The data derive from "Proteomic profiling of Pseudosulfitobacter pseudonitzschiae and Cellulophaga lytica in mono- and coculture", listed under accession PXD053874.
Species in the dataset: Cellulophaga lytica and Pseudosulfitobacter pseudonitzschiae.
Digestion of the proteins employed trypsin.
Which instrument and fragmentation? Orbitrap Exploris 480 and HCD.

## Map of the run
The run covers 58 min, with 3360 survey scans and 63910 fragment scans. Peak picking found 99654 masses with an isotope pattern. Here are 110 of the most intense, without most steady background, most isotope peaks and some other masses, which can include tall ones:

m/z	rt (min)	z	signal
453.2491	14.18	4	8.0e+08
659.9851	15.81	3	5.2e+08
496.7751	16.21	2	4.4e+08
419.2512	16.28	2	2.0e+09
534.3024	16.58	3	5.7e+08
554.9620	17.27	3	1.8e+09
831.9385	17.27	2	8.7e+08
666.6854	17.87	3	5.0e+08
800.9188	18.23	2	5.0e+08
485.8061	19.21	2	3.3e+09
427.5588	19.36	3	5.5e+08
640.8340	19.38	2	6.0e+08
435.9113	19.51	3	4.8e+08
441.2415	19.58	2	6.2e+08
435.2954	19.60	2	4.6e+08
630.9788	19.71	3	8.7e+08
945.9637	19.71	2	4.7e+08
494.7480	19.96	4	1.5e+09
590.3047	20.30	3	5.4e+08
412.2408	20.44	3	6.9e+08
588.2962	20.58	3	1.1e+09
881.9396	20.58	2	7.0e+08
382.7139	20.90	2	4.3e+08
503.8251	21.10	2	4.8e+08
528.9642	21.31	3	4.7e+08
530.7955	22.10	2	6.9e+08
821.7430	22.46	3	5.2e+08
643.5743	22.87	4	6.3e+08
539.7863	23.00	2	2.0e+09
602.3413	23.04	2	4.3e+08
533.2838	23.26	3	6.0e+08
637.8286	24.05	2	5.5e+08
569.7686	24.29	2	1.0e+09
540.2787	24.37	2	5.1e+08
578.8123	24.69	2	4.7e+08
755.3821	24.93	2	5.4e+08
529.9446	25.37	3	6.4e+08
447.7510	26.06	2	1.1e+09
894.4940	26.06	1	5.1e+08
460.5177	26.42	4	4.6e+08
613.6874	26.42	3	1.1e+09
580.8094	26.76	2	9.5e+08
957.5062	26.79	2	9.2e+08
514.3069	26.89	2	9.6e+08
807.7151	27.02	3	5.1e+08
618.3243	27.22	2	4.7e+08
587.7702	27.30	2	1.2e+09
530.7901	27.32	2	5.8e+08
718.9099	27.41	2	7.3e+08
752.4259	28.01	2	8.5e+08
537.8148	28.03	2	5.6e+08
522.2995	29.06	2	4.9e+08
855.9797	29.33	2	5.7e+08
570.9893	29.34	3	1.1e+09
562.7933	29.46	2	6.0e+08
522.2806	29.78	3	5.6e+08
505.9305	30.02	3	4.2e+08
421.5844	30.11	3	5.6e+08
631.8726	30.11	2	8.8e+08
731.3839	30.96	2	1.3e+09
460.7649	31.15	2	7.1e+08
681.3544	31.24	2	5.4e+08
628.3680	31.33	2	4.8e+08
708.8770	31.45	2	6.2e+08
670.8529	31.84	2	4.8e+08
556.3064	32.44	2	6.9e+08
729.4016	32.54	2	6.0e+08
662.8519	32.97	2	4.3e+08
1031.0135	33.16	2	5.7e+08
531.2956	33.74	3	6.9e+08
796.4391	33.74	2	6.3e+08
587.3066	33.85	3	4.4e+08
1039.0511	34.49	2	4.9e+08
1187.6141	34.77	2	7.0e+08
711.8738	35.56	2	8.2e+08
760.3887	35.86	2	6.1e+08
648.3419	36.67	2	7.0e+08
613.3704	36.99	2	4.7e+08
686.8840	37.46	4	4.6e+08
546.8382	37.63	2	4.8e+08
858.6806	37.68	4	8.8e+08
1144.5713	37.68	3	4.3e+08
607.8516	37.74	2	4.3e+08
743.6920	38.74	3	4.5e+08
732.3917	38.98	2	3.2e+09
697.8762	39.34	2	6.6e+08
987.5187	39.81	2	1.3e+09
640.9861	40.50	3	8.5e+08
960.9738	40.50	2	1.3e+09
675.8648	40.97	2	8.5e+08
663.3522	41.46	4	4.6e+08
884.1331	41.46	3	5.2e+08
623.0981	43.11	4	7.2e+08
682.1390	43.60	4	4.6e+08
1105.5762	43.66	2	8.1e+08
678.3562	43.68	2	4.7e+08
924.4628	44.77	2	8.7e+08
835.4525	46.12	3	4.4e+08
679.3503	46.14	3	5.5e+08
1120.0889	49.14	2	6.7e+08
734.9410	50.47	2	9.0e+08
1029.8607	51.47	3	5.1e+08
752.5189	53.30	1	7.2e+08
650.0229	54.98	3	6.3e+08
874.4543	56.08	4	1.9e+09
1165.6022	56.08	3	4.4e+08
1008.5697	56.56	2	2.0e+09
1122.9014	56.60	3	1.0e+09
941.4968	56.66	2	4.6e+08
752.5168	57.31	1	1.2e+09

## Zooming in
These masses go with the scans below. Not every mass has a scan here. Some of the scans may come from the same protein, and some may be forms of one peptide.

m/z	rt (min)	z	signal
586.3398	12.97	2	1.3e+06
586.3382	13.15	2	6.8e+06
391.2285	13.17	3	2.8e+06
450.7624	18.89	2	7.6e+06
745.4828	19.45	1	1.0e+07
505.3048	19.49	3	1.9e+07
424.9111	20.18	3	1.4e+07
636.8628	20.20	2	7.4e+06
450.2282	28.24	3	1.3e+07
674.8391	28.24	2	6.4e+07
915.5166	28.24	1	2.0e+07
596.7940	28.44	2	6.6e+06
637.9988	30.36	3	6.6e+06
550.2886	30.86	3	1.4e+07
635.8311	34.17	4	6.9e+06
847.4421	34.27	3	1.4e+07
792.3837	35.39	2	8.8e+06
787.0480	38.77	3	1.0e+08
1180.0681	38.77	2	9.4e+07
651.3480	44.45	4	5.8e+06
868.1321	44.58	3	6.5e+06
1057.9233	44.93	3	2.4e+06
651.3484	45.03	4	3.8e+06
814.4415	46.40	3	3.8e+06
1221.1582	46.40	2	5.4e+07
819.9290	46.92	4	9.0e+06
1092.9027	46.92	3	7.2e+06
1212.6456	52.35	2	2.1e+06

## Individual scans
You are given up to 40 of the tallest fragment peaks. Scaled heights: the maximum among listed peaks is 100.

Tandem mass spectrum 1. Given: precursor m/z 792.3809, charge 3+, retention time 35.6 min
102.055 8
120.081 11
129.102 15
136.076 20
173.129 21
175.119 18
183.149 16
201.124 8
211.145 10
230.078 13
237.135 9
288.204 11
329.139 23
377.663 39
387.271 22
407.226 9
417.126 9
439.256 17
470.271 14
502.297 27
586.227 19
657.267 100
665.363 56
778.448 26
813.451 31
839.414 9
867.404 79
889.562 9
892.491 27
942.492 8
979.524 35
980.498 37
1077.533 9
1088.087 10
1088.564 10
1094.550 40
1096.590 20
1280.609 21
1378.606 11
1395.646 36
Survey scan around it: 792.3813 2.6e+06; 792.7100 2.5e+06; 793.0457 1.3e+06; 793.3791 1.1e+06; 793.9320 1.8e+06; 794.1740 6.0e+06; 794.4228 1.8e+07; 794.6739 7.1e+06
Putative peptide: HVSM[Oxidation]DAPLIDGEDSNLYDVLR
Assignment confidence: secure, 99%
Fragment matches:
m/z 102.055: E immonium
m/z 136.076: Y immonium
m/z 175.119: y1
m/z 183.149: int. PL-CO
m/z 211.145: int. PL
m/z 237.135: b2
m/z 288.204: y2
m/z 329.139: b6++
m/z 377.663: b7++
m/z 387.271: y3
m/z 417.126: int. DGED
m/z 439.256: int. PLID
m/z 502.297: y4
m/z 586.227: b5
m/z 657.267: b6
m/z 665.363: y5
m/z 778.448: y6
m/z 839.414: a8
m/z 867.404: b8
m/z 892.491: y7
m/z 979.524: y8
m/z 980.498: b9
m/z 1077.533: y9-NH3
m/z 1094.550: y9
m/z 1280.609: y11
m/z 1378.606: b13-H2O
m/z 1395.646: y12

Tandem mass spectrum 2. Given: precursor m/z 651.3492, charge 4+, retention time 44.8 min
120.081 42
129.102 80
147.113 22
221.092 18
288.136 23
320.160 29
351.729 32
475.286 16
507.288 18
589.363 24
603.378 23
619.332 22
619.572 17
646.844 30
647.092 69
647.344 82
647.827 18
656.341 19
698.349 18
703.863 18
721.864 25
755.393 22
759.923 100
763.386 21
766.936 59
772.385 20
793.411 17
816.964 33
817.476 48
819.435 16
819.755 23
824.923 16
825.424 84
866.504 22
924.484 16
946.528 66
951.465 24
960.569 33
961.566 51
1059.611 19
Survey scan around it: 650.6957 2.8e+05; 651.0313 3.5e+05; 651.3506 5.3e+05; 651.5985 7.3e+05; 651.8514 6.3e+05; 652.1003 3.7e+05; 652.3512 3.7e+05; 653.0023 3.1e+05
Putative peptide: KPSAEEIAKELDMTIEDVKQSLK
Assignment confidence: secure, 99%
Fragment matches:
m/z 129.102: y1-H2O
m/z 147.113: y1
m/z 351.729: y6++
m/z 475.286: y4
m/z 603.378: y5
m/z 646.844: parent-H2O++++
m/z 647.092: parent-NH3++++
m/z 647.344: b12-H2O++
m/z 647.827: b12-NH3++
m/z 656.341: b12++
m/z 703.863: y12++
m/z 721.864: b13++
m/z 755.393: b7
m/z 763.386: b14-H2O++
m/z 772.385: b14++
m/z 817.476: y7
m/z 819.435: b22+++
m/z 824.923: y14++
m/z 825.424: y22+++
m/z 924.484: y16++
m/z 946.528: y8
m/z 1059.611: y9

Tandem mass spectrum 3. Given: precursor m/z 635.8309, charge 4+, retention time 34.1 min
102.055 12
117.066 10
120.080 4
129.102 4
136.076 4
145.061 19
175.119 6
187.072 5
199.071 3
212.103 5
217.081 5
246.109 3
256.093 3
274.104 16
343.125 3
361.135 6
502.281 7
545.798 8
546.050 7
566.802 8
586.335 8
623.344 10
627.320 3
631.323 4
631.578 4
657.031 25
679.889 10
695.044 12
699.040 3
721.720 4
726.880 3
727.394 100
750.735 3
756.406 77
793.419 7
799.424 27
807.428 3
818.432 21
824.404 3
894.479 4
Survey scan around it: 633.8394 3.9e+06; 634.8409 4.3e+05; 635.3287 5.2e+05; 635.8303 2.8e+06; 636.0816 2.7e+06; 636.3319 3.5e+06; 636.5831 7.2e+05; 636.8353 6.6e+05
Putative peptide: SGESPNPDRELLIESLRTEIER
Assignment confidence: secure, 99%
Fragment matches:
m/z 102.055: E immonium
m/z 117.066: a2
m/z 145.061: b2
m/z 175.119: y1
m/z 187.072: int. GE
m/z 199.071: int. ES-H2O
m/z 212.103: int. PN
m/z 217.081: int. ES
m/z 246.109: a3
m/z 256.093: b3-H2O
m/z 274.104: b3
m/z 343.125: b4-H2O
m/z 361.135: b4
m/z 502.281: y8++
m/z 566.802: y9++
m/z 586.335: y14+++
m/z 623.344: y10++
m/z 631.323: parent-H2O++++
m/z 631.578: parent-NH3++++
m/z 657.031: y16+++
m/z 679.889: y11++
m/z 695.044: y17+++
m/z 727.394: y18+++
m/z 756.406: y19+++
m/z 799.424: y20+++
m/z 818.432: y21+++

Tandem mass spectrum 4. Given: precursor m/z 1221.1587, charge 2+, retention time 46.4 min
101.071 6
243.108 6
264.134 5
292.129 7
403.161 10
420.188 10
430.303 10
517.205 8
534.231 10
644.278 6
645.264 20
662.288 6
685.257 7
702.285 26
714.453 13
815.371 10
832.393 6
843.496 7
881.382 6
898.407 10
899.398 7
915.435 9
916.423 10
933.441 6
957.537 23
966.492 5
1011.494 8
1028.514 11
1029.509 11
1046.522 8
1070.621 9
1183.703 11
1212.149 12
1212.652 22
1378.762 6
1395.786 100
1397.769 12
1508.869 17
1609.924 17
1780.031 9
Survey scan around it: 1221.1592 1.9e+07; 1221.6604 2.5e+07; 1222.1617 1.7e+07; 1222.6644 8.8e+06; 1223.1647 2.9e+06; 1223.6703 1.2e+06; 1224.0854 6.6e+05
Putative peptide: QYQNQGLTLPDLINEGNLGLIK
Assignment confidence: secure, 99%
Fragment matches:
m/z 101.071: a1
m/z 243.108: int. QN
m/z 264.134: a2
m/z 292.129: b2
m/z 403.161: b3-NH3
m/z 420.188: b3
m/z 430.303: y4
m/z 517.205: b4-NH3
m/z 534.231: b4
m/z 644.278: b5-H2O
m/z 645.264: b5-NH3
m/z 662.288: b5
m/z 702.285: b6-NH3
m/z 714.453: y7
m/z 815.371: b7-NH3
m/z 832.393: b7
m/z 843.496: y8
m/z 915.435: b8-H2O
m/z 916.423: b8-NH3
m/z 933.441: b8
m/z 957.537: y9
m/z 1028.514: b9-H2O
m/z 1029.509: b9-NH3
m/z 1046.522: b9
m/z 1070.621: y10
m/z 1183.703: y11
m/z 1212.149: parent-H2O++
m/z 1212.652: parent-NH3++
m/z 1378.762: y13-NH3
m/z 1395.786: y13
m/z 1508.869: y14
m/z 1609.924: y15
m/z 1780.031: y17

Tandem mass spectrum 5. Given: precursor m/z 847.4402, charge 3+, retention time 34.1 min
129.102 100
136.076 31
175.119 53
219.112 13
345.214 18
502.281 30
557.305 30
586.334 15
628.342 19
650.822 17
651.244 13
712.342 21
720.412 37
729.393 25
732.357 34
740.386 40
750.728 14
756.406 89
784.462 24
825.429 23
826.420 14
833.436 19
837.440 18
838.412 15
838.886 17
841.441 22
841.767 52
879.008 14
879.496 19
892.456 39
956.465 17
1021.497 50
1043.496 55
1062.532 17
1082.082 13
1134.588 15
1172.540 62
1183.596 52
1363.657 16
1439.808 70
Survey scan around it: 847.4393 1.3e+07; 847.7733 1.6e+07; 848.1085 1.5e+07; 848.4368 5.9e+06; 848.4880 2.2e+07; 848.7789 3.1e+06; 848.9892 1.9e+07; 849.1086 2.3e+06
The same neutral mass as scan 3, in a different charge state and at about the same time. The peaks in common include scan 3's y1, y8++ and y19+++.
Putative peptide: SGESPNPDRELLIESLRTEIER
Assignment confidence: uncertain, 60%
Fragment matches:
m/z 175.119: y1
m/z 502.281: y8++
m/z 756.406: y19+++
m/z 841.441: parent-H2O+++
m/z 841.767: parent-NH3+++
m/z 879.008: y14++
m/z 1062.532: b19++
m/z 1082.082: y18-NH3++
m/z 1183.596: b21++

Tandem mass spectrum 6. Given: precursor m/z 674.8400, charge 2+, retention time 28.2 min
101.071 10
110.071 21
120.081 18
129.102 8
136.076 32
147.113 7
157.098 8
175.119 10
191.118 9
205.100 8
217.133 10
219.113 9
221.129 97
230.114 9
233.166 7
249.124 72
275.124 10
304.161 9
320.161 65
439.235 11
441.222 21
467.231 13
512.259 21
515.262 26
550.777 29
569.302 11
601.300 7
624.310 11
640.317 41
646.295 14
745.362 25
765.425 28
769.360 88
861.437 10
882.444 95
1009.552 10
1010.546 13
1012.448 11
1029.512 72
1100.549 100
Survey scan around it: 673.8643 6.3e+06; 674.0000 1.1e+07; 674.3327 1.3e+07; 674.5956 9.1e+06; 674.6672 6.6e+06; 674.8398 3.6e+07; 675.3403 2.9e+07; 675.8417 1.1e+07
Putative peptide: TFAFLEQAHER
Assignment confidence: secure, 99%
Fragment matches:
m/z 101.071: Q immonium
m/z 110.071: H immonium
m/z 120.081: F immonium
m/z 175.119: y1
m/z 191.118: int. FA-CO
m/z 219.113: int. FA
m/z 221.129: a2
m/z 249.124: b2
m/z 304.161: y2
m/z 320.161: b3
m/z 439.235: a4
m/z 441.222: y3
m/z 467.231: b4
m/z 512.259: y4
m/z 515.262: y8++
m/z 550.777: y9++
m/z 624.310: y10++
m/z 640.317: y5
m/z 769.360: y6
m/z 882.444: y7
m/z 1029.512: y8
m/z 1100.549: y9

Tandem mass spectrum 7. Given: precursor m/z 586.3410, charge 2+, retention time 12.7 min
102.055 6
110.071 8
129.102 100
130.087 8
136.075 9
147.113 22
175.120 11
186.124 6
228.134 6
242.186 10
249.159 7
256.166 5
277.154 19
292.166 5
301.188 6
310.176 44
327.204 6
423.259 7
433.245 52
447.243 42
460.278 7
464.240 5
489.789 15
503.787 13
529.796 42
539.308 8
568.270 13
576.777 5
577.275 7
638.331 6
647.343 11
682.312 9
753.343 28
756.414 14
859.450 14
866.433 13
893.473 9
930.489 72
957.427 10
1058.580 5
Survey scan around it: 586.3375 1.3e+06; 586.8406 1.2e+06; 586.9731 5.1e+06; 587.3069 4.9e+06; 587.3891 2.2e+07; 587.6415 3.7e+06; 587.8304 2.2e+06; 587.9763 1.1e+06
Putative peptide: IKAGDQVALEK
Assignment confidence: secure, 99%
Fragment matches:
m/z 102.055: E immonium
m/z 129.102: y1-H2O
m/z 130.087: y1-NH3
m/z 147.113: y1
m/z 242.186: b2
m/z 460.278: y4
m/z 529.796: y10++
m/z 859.450: y8
m/z 930.489: y9
m/z 1058.580: y10
Probable second peptide in the scan: SKRPVMGHIASEMSTK, 3+, precursor 586.97. Ions: y6 682.312, y7 753.343, b7 756.414, y8 866.433, b8 893.473

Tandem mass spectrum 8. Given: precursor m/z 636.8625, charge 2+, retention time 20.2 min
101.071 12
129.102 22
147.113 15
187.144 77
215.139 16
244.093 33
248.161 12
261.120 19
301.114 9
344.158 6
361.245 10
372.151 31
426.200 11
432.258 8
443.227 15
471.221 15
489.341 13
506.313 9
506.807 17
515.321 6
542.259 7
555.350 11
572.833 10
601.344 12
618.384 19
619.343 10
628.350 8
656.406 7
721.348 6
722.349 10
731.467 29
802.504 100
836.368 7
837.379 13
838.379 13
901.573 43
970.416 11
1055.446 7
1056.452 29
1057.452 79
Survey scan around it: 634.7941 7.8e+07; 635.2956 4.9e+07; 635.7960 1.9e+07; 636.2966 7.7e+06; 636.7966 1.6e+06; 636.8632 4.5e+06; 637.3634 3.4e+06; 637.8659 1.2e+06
Putative peptide: AGDQVALEKLTK
Assignment confidence: secure, 99%
Fragment matches:
m/z 101.071: a2
m/z 129.102: y1-H2O
m/z 147.113: y1
m/z 187.144: int. LT-CO
m/z 215.139: int. LT
m/z 244.093: b3
m/z 248.161: y2
m/z 301.114: int. GDQ
m/z 344.158: a4
m/z 361.245: y3
m/z 372.151: b4
m/z 443.227: a5
m/z 471.221: b5
m/z 489.341: y4
m/z 506.313: y9-H2O++
m/z 506.807: y9-NH3++
m/z 515.321: y9++
m/z 542.259: b6
m/z 572.833: y10++
m/z 601.344: y11++
m/z 618.384: y5
m/z 628.350: parent-NH3++
m/z 731.467: y6
m/z 802.504: y7
m/z 901.573: y8

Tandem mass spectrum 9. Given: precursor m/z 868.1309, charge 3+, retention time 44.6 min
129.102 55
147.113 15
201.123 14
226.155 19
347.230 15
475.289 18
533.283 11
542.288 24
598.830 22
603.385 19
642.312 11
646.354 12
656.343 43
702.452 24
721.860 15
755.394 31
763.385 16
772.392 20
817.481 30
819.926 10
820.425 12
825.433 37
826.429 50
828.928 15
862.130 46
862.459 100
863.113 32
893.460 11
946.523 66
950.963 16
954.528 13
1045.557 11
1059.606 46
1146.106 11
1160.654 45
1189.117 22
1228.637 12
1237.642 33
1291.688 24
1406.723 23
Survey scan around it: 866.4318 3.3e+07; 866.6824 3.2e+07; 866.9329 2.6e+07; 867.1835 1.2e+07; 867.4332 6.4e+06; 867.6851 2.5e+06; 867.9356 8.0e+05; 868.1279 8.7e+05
The same neutral mass as scan 2, in a different charge state and at about the same time. Shared peaks include that scan's b14++, y1, y4, y5, y7, y8, y9 and y22+++.
Putative peptide: KPSAEEIAKELDMTIEDVKQSLK
Assignment confidence: secure, 99%
Fragment matches:
m/z 129.102: y1-H2O
m/z 147.113: y1
m/z 201.123: int. SL
m/z 226.155: b2
m/z 347.230: y3
m/z 475.289: y4
m/z 533.283: b10-H2O++
m/z 542.288: b10++
m/z 598.830: b11++
m/z 603.385: y5
m/z 642.312: b6
m/z 646.354: y11++
m/z 656.343: b12++
m/z 702.452: y6
m/z 721.860: b13++
m/z 755.394: b7
m/z 763.385: b14-H2O++
m/z 772.392: b14++
m/z 817.481: y7
m/z 819.926: b15-H2O++
m/z 820.425: b15-NH3++
m/z 825.433: y22+++
m/z 826.429: b8
m/z 828.928: b15++
m/z 862.130: parent-H2O+++
m/z 862.459: parent-NH3+++
m/z 893.460: b16++
m/z 946.523: y8
m/z 950.963: b17++
m/z 954.528: b9
m/z 1045.557: y18++
m/z 1059.606: y9
m/z 1160.654: y10
m/z 1189.117: y21++
m/z 1228.637: b22++
m/z 1237.642: y22++
m/z 1291.688: y11
m/z 1406.723: y12

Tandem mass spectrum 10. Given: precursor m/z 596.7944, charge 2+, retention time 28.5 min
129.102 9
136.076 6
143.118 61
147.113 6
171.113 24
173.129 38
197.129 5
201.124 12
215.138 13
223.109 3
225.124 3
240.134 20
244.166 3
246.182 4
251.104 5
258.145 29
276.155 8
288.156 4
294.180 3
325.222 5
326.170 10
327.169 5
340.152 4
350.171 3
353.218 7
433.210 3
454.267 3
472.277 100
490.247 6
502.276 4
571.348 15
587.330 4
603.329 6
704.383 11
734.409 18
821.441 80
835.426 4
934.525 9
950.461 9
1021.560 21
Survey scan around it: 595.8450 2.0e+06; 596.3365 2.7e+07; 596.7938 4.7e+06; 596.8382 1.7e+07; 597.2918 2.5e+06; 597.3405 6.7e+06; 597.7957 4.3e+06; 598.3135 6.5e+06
Putative peptide: ELDMTIEDVK
Assignment confidence: probable, 90%
Fragment matches:
m/z 129.102: y1-H2O
m/z 147.113: y1
m/z 215.138: a2
m/z 225.124: b2-H2O
m/z 246.182: y2
m/z 340.152: b3-H2O
m/z 490.247: y4
m/z 603.329: y5
m/z 704.383: y6
m/z 835.426: y7
m/z 950.461: y8
Probable second peptide in the scan: GISISYVPVEK, 2+, precursor 596.34. Ions: b2 171.113, b3 258.145, y2 276.155, y4 472.277, y5 571.348, y6 734.409, y7 821.441, y8 934.525, y9 1021.560

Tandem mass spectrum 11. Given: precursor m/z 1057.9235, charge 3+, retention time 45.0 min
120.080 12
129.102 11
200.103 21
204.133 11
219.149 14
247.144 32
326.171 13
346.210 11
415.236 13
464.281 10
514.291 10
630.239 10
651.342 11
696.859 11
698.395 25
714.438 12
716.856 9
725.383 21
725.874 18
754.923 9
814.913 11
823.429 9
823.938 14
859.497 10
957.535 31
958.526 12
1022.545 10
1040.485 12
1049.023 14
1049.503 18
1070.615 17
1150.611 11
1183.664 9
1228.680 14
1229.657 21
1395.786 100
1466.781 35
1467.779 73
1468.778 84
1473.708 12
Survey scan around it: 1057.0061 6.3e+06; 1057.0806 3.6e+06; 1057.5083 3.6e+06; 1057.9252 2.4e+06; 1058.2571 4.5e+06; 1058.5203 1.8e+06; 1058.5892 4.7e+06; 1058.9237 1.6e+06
Relative to scan 4, the neutral mass is about 730.45 Da heavier. The peaks in common include scan 4's y7, y9, y10 and y13. Shifted by that mass: scan 4's b3 to 1150.611 (b10 here).
Putative peptide: FVVSVAKQYQNQGLTLPDLINEGNLGLIK
Assignment confidence: probable, 90%
Fragment matches:
m/z 120.080: F immonium
m/z 129.102: y1-H2O
m/z 219.149: a2
m/z 247.144: b2
m/z 326.171: int. LPD
m/z 346.210: b3
m/z 415.236: b4-H2O
m/z 696.859: b12++
m/z 698.395: y13++
m/z 714.438: y7
m/z 716.856: b13-NH3++
m/z 725.383: b13++
m/z 754.923: y14++
m/z 823.429: b15-H2O++
m/z 823.938: b15-NH3++
m/z 859.497: b8
m/z 957.535: y9
m/z 1070.615: y10
m/z 1150.611: b10
m/z 1229.657: b22++
m/z 1395.786: y13

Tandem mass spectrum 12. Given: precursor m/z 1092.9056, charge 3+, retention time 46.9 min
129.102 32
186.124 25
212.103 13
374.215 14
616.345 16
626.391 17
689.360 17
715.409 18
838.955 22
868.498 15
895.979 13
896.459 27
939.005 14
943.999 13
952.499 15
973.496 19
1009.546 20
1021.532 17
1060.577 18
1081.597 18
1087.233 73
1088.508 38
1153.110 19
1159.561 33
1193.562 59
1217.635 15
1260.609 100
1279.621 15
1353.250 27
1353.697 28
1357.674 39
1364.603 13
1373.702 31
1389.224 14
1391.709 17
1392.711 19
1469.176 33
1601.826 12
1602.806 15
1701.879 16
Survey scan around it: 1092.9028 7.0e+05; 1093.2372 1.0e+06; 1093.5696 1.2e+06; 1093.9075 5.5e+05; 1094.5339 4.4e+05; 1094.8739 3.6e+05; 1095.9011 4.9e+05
Putative peptide: ETASLDKYLQEIGKVDLITADEEVELAQR
Assignment confidence: probable, 90%
Fragment matches:
m/z 186.124: int. GK
m/z 374.215: y3
m/z 616.345: y5
m/z 715.409: y6
m/z 895.979: b16++
m/z 943.999: b17-NH3++
m/z 952.499: b17++
m/z 973.496: y8
m/z 1021.532: b9
m/z 1087.233: parent-NH3+++
m/z 1088.508: y9
m/z 1159.561: y10
m/z 1260.609: y11
m/z 1373.702: y12
m/z 1391.709: b12
m/z 1392.711: b12 M+1
m/z 1601.826: y14

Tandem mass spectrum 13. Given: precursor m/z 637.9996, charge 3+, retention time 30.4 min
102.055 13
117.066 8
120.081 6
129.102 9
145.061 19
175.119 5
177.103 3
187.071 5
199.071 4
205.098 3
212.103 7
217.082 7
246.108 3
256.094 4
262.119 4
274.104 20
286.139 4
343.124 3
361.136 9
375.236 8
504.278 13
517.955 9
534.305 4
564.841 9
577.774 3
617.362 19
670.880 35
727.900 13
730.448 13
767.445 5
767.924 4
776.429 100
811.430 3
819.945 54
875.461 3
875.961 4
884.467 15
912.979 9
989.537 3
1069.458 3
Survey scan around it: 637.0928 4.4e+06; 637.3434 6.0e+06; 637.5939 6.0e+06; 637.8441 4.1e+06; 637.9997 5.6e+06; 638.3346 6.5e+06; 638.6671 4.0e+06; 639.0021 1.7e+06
Relative to scan 3, the neutral mass is about 628.32 Da lighter. Recurring here: that scan's b2, b3, b4 and y1.
Putative peptide: SGESPNPDRELLIESLR
Assignment confidence: secure, 99%
Fragment matches:
m/z 102.055: E immonium
m/z 117.066: a2
m/z 145.061: b2
m/z 175.119: y1
m/z 187.071: int. GE
m/z 199.071: int. ES-H2O
m/z 212.103: int. PN
m/z 217.082: int. ES
m/z 246.108: a3
m/z 256.094: b3-H2O
m/z 274.104: b3
m/z 343.124: b4-H2O
m/z 361.136: b4
m/z 375.236: y3
m/z 504.278: y4
m/z 564.841: y9++
m/z 617.362: y5
m/z 670.880: y11++
m/z 727.900: y12++
m/z 730.448: y6
m/z 776.429: y13++
m/z 811.430: y14-NH3++
m/z 819.945: y14++
m/z 875.461: y15-H2O++
m/z 875.961: y15-NH3++
m/z 884.467: y15++
m/z 912.979: y16++
m/z 1069.458: b10

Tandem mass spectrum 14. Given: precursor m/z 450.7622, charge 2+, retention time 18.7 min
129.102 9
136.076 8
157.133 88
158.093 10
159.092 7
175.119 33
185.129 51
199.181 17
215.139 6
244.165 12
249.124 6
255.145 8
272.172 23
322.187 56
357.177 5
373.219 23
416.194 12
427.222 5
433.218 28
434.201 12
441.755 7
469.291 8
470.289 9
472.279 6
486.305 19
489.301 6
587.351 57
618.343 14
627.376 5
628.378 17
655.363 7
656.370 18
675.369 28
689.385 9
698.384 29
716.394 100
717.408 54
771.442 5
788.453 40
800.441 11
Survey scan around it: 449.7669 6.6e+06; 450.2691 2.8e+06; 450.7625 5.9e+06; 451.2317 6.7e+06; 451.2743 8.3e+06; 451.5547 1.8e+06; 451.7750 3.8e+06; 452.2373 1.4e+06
Putative peptide: ALETLTPR
Assignment confidence: secure, 99%
Fragment matches:
m/z 157.133: a2
m/z 158.093: y1-NH3
m/z 175.119: y1
m/z 185.129: b2
m/z 215.139: int. TL
m/z 255.145: y2-NH3
m/z 272.172: y2
m/z 373.219: y3
m/z 441.755: parent-H2O++
m/z 486.305: y4
m/z 587.351: y5
m/z 698.384: y6-H2O
m/z 716.394: y6

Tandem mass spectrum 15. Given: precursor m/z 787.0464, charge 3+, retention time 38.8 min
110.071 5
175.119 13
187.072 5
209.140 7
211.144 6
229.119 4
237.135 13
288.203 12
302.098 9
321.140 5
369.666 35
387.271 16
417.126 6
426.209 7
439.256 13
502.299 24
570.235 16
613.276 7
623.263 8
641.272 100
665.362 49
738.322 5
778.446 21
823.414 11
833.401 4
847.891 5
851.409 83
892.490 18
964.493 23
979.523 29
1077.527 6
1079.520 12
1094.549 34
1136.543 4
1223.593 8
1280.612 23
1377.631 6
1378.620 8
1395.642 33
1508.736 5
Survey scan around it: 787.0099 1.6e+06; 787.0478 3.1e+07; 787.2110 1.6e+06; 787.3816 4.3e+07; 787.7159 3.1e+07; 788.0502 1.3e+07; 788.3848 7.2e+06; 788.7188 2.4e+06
Compared with scan 1, the neutral mass is about 16.00 Da lighter. Recurring here: scan 1's y4, y5, y6, y7, y8, y9, y11 and y12. Shifted by that mass, divided by the ion's charge: that scan's b5 to 570.235, b6 to 641.272, b6++ to 321.140, b7++ to 369.666, b8 to 851.409.
Putative peptide: HVSMDAPLIDGEDSNLYDVLR
Assignment confidence: secure, 99%
Fragment matches:
m/z 110.071: H immonium
m/z 175.119: y1
m/z 187.072: int. DA
m/z 209.140: a2
m/z 211.144: int. PL
m/z 229.119: int. ID
m/z 237.135: b2
m/z 288.203: y2
m/z 302.098: int. DGE
m/z 321.140: b6++
m/z 369.666: b7++
m/z 387.271: y3
m/z 417.126: int. DGED
m/z 426.209: b8++
m/z 439.256: int. PLID
m/z 502.299: y4
m/z 570.235: b5
m/z 613.276: a6
m/z 623.263: b6-H2O
m/z 641.272: b6
m/z 665.362: y5
m/z 738.322: b7
m/z 778.446: y6
m/z 823.414: a8
m/z 833.401: b8-H2O
m/z 847.891: b16++
m/z 851.409: b8
m/z 892.490: y7
m/z 964.493: b9
m/z 979.523: y8
m/z 1077.527: y9-NH3
m/z 1079.520: b10
m/z 1094.549: y9
m/z 1136.543: b11
m/z 1223.593: y10
m/z 1280.612: y11
m/z 1377.631: y12-H2O
m/z 1378.620: y12-NH3
m/z 1395.642: y12
m/z 1508.736: y13

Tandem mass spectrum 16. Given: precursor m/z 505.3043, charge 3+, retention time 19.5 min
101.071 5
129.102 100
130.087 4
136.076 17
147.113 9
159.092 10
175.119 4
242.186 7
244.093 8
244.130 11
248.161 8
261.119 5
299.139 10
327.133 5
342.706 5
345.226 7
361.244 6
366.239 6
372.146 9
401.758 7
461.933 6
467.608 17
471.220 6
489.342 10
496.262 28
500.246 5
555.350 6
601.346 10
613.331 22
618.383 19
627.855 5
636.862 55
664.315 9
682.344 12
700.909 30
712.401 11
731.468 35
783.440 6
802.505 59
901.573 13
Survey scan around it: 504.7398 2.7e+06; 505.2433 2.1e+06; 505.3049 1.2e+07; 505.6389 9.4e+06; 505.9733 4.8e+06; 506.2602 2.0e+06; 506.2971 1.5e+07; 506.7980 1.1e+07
Relative to scan 8, the neutral mass is about 241.18 Da heavier. Recurring here: that scan's y2, y3, y4, y5, y6, y7, y8 and y11++. Moved by the same mass: that scan's b4 to 613.331 (b6 here), b5 to 712.401 (b7 here), b6 to 783.440 (b8 here).
Putative peptide: IKAGDQVALEKLTK
Assignment confidence: secure, 99%
Fragment matches:
m/z 101.071: Q immonium
m/z 129.102: y1-H2O
m/z 130.087: y1-NH3
m/z 147.113: y1
m/z 242.186: b2
m/z 244.093: int. DQ
m/z 248.161: y2
m/z 361.244: y3
m/z 366.239: y6++
m/z 401.758: y7++
m/z 467.608: y13+++
m/z 489.342: y4
m/z 601.346: y11++
m/z 613.331: b6
m/z 618.383: y5
m/z 627.855: y12-H2O++
m/z 636.862: y12++
m/z 700.909: y13++
m/z 712.401: b7
m/z 731.468: y6
m/z 783.440: b8
m/z 802.505: y7
m/z 901.573: y8

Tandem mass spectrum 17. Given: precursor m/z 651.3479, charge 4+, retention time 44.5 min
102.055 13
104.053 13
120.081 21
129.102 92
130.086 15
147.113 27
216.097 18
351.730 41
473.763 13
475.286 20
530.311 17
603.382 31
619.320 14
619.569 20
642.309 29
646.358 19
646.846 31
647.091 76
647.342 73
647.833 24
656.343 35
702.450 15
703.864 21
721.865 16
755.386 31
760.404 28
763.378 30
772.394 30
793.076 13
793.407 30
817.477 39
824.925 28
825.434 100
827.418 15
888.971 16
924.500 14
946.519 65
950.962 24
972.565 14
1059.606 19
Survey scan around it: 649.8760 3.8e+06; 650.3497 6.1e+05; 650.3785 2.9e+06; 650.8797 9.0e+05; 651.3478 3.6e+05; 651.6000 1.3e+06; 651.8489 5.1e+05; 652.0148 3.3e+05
The same precursor as scan 2 and at about the same time. Shared peaks include that scan's y6++, y7, y8, y9, y12++, y14++, y16++ and y22+++.
Putative peptide: KPSAEEIAKELDMTIEDVKQSLK
Assignment confidence: secure, 99%
Fragment matches:
m/z 102.055: E immonium
m/z 104.053: M immonium
m/z 129.102: y1-H2O
m/z 130.086: y1-NH3
m/z 147.113: y1
m/z 216.097: int. QS
m/z 351.730: y6++
m/z 473.763: y8++
m/z 475.286: y4
m/z 530.311: y9++
m/z 603.382: y5
m/z 619.320: y22++++
m/z 619.569: y22++++ M+1
m/z 642.309: b6
m/z 646.358: y11++
m/z 646.846: parent-H2O++++
m/z 647.091: parent-NH3++++
m/z 647.342: b12-H2O++
m/z 647.833: b12-NH3++
m/z 656.343: b12++
m/z 702.450: y6
m/z 703.864: y12++
m/z 721.865: b13++
m/z 755.386: b7
m/z 760.404: y13++
m/z 763.378: b14-H2O++
m/z 772.394: b14++
m/z 793.076: y21+++
m/z 793.407: y21+++ M+1
m/z 817.477: y7
m/z 824.925: y14++
m/z 825.434: y22+++
m/z 888.971: y15++
m/z 924.500: y16++
m/z 946.519: y8
m/z 950.962: b17++
m/z 1059.606: y9

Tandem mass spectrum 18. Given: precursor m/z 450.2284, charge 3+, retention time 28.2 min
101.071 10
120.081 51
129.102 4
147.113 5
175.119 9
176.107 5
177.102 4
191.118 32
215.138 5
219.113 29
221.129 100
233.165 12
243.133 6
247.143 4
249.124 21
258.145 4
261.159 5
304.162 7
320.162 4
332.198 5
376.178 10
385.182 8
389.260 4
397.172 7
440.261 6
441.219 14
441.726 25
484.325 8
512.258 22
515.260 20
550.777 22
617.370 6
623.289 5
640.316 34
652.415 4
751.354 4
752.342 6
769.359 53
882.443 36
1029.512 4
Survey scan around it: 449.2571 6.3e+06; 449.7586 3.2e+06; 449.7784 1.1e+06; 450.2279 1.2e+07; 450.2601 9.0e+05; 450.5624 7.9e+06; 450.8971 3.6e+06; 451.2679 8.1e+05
The same neutral mass as scan 6, at another charge and at about the same time. Recurring here: scan 6's y3, y4, y5, y6, y7, y8, y8++ and y9++.
Putative peptide: TFAFLEQAHER
Assignment confidence: secure, 99%
Fragment matches:
m/z 101.071: Q immonium
m/z 120.081: F immonium
m/z 175.119: y1
m/z 191.118: int. FA-CO
m/z 215.138: int. LE-CO
m/z 219.113: int. FA
m/z 221.129: a2
m/z 233.165: int. FL-CO
m/z 243.133: int. LE
m/z 249.124: b2
m/z 261.159: int. FL
m/z 304.162: y2
m/z 320.162: b3
m/z 332.198: int. AFL
m/z 376.178: y6-H2O++
m/z 385.182: y6++
m/z 441.219: y3
m/z 441.726: y7++
m/z 512.258: y4
m/z 515.260: y8++
m/z 550.777: y9++
m/z 623.289: y5-NH3
m/z 640.316: y5
m/z 751.354: y6-H2O
m/z 769.359: y6
m/z 882.443: y7
m/z 1029.512: y8

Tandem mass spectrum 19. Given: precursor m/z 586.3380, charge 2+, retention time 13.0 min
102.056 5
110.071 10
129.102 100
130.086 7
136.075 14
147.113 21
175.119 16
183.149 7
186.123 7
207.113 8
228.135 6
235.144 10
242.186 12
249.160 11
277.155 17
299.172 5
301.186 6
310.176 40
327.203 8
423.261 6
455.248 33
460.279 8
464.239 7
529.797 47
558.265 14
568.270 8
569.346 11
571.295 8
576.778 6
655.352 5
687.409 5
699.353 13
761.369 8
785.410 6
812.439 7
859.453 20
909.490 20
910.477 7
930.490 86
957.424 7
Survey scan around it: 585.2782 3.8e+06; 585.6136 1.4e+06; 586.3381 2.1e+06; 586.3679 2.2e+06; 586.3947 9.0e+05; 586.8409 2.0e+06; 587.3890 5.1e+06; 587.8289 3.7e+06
Same precursor as scan 7 and at about the same time. Shared peaks include scan 7's b2, y1, y4, y8, y9 and y10++.
Putative peptide: IKAGDQVALEK
Assignment confidence: secure, 99%
Fragment matches:
m/z 102.056: E immonium
m/z 129.102: y1-H2O
m/z 130.086: y1-NH3
m/z 147.113: y1
m/z 242.186: b2
m/z 299.172: int. QVA
m/z 460.279: y4
m/z 529.797: y10++
m/z 687.409: y6
m/z 785.410: y7-NH3
m/z 859.453: y8
m/z 930.490: y9

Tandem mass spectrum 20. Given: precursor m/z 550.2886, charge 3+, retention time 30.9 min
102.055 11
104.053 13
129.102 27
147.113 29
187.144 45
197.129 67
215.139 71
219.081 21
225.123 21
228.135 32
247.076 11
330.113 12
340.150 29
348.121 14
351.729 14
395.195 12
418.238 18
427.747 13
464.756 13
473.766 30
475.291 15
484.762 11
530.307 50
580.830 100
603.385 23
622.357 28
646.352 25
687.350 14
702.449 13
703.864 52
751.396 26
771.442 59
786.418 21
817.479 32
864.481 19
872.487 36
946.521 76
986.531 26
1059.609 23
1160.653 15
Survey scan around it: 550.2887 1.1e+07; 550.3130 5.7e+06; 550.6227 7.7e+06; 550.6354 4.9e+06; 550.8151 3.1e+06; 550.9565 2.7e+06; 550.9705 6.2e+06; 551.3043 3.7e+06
Relative to scan 10, the neutral mass is about 456.27 Da heavier. Shared peaks include that scan's y1. Shifted by that mass: scan 10's y2 to 702.449 (y6 here), y4 to 946.521 (y8 here), y5 to 1059.609 (y9 here), y6 to 1160.653 (y10 here).
Putative peptide: ELDMTIEDVKQSLK
Assignment confidence: secure, 99%
Fragment matches:
m/z 102.055: a1
m/z 104.053: M immonium
m/z 129.102: y1-H2O
m/z 147.113: y1
m/z 215.139: a2
m/z 219.081: int. DM-CO
m/z 225.123: b2-H2O
m/z 247.076: int. DM
m/z 330.113: int. DMT-H2O
m/z 340.150: b3-H2O
m/z 348.121: int. DMT
m/z 351.729: y6++
m/z 464.756: y8-H2O++
m/z 473.766: y8++
m/z 475.291: y4
m/z 530.307: y9++
m/z 580.830: y10++
m/z 603.385: y5
m/z 646.352: y11++
m/z 702.449: y6
m/z 703.864: y12++
m/z 751.396: y13-H2O++
m/z 817.479: y7
m/z 946.521: y8
m/z 1059.609: y9
m/z 1160.653: y10

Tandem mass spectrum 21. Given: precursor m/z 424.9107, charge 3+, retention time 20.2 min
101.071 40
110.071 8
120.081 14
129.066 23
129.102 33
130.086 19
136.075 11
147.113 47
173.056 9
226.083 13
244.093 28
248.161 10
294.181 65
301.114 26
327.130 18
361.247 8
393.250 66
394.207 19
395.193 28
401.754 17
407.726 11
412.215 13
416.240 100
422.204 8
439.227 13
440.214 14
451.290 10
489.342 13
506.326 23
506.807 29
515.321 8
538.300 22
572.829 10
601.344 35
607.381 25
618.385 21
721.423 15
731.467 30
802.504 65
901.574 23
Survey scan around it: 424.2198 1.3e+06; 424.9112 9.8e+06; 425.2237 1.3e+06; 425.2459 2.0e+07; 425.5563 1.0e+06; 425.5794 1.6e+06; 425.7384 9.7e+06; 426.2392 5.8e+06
Same neutral mass as scan 8, at another charge and at about the same time. The peaks in common include that scan's y4, y5, y6, y7, y8, y9++, y10++ and y11++.
Putative peptide: AGDQVALEKLTK
Assignment confidence: secure, 99%
Fragment matches:
m/z 101.071: a2
m/z 129.066: b2
m/z 129.102: y1-H2O
m/z 130.086: y1-NH3
m/z 147.113: y1
m/z 173.056: int. GD
m/z 226.083: b3-H2O
m/z 244.093: b3
m/z 248.161: y2
m/z 301.114: int. GDQ
m/z 361.247: y3
m/z 401.754: y7++
m/z 451.290: y8++
m/z 489.342: y4
m/z 506.807: y9-NH3++
m/z 515.321: y9++
m/z 572.829: y10++
m/z 601.344: y11++
m/z 618.385: y5
m/z 731.467: y6
m/z 802.504: y7
m/z 901.574: y8

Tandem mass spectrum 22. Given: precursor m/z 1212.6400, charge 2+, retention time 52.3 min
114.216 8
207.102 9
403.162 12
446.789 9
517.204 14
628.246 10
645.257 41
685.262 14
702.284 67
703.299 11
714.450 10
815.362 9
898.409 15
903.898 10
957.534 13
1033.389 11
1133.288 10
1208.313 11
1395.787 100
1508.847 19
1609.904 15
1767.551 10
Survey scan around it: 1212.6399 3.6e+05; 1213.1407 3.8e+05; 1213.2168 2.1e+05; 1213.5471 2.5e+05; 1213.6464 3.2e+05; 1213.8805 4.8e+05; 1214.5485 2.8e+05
Compared with scan 4, this peptide measures about 17.04 Da lighter. The peaks in common include that scan's y7, y9, y13, y14 and y15. Shifted by that mass: scan 4's b4 to 517.204, b5 to 645.257, b7 to 815.362.
Putative peptide: [Gln->pyro-Glu]-QYQNQGLTLPDLINEGNLGLIK
Assignment confidence: probable, 90%
Fragment matches:
m/z 403.162: b3
m/z 517.204: b4
m/z 628.246: b5-NH3
m/z 645.257: b5
m/z 685.262: b6-NH3
m/z 702.284: b6
m/z 714.450: y7
m/z 815.362: b7
m/z 898.409: b8-H2O
m/z 957.534: y9
m/z 1395.787: y13
m/z 1508.847: y14
m/z 1609.904: y15

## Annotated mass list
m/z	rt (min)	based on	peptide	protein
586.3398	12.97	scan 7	IKAGDQVALEK	RNA polymerase, sigma 70 subunit, RpoD subfamily (F0RB92)
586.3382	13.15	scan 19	IKAGDQVALEK	RNA polymerase, sigma 70 subunit, RpoD subfamily (F0RB92)
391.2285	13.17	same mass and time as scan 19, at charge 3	IKAGDQVALEK	RNA polymerase, sigma 70 subunit, RpoD subfamily (F0RB92)
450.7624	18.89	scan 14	ALETLTPR	RNA polymerase, sigma 70 subunit, RpoD subfamily (F0RB92)
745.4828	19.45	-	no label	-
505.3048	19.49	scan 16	IKAGDQVALEKLTK	RNA polymerase, sigma 70 subunit, RpoD subfamily (F0RB92)
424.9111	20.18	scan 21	AGDQVALEKLTK	RNA polymerase, sigma 70 subunit, RpoD subfamily (F0RB92)
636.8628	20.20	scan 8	AGDQVALEKLTK	RNA polymerase, sigma 70 subunit, RpoD subfamily (F0RB92)
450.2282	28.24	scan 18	TFAFLEQAHER	RNA polymerase, sigma 70 subunit, RpoD subfamily (F0RB92)
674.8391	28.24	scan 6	TFAFLEQAHER	RNA polymerase, sigma 70 subunit, RpoD subfamily (F0RB92)
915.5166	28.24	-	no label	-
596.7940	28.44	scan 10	ELDMTIEDVK	RNA polymerase, sigma 70 subunit, RpoD subfamily (F0RB92)
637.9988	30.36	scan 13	SGESPNPDRELLIESLR	RNA polymerase, sigma 70 subunit, RpoD subfamily (F0RB92)
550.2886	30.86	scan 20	ELDMTIEDVKQSLK	RNA polymerase, sigma 70 subunit, RpoD subfamily (F0RB92)
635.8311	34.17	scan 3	SGESPNPDRELLIESLRTEIER	RNA polymerase, sigma 70 subunit, RpoD subfamily (F0RB92)
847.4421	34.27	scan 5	SGESPNPDRELLIESLRTEIER (uncertain)	RNA polymerase, sigma 70 subunit, RpoD subfamily (F0RB92), if the peptide is right
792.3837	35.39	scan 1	HVSM[Oxidation]DAPLIDGEDSNLYDVLR	RNA polymerase, sigma 70 subunit, RpoD subfamily (F0RB92)
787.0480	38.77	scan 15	HVSMDAPLIDGEDSNLYDVLR	RNA polymerase, sigma 70 subunit, RpoD subfamily (F0RB92)
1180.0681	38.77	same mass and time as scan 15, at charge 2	HVSMDAPLIDGEDSNLYDVLR	RNA polymerase, sigma 70 subunit, RpoD subfamily (F0RB92)
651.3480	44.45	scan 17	KPSAEEIAKELDMTIEDVKQSLK	RNA polymerase, sigma 70 subunit, RpoD subfamily (F0RB92)
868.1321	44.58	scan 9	KPSAEEIAKELDMTIEDVKQSLK	RNA polymerase, sigma 70 subunit, RpoD subfamily (F0RB92)
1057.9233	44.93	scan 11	FVVSVAKQYQNQGLTLPDLINEGNLGLIK	RNA polymerase, sigma 70 subunit, RpoD subfamily (F0RB92)
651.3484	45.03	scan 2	KPSAEEIAKELDMTIEDVKQSLK	RNA polymerase, sigma 70 subunit, RpoD subfamily (F0RB92)
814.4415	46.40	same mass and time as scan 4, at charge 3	QYQNQGLTLPDLINEGNLGLIK	RNA polymerase, sigma 70 subunit, RpoD subfamily (F0RB92)
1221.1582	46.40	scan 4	QYQNQGLTLPDLINEGNLGLIK	RNA polymerase, sigma 70 subunit, RpoD subfamily (F0RB92)
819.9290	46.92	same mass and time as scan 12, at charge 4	ETASLDKYLQEIGKVDLITADEEVELAQR	RNA polymerase, sigma 70 subunit, RpoD subfamily (F0RB92)
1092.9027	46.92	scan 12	ETASLDKYLQEIGKVDLITADEEVELAQR	RNA polymerase, sigma 70 subunit, RpoD subfamily (F0RB92)
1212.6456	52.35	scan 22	[Gln->pyro-Glu]-QYQNQGLTLPDLINEGNLGLIK	RNA polymerase, sigma 70 subunit, RpoD subfamily (F0RB92)

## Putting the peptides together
- Scans 1, 2, 3, 4, 6, 7, 8, 9, 10, 11, 12, 13, 14, 15, 16, 17, 18, 19, 20, 21 and 22: 14 peptides of RNA polymerase, sigma 70 subunit, RpoD subfamily (Celly_0659, F0RB92). These scans cover residues 14-56, 61-89, 141-174 and 179-229 of its 287 residues. Scan 5 may belong here too.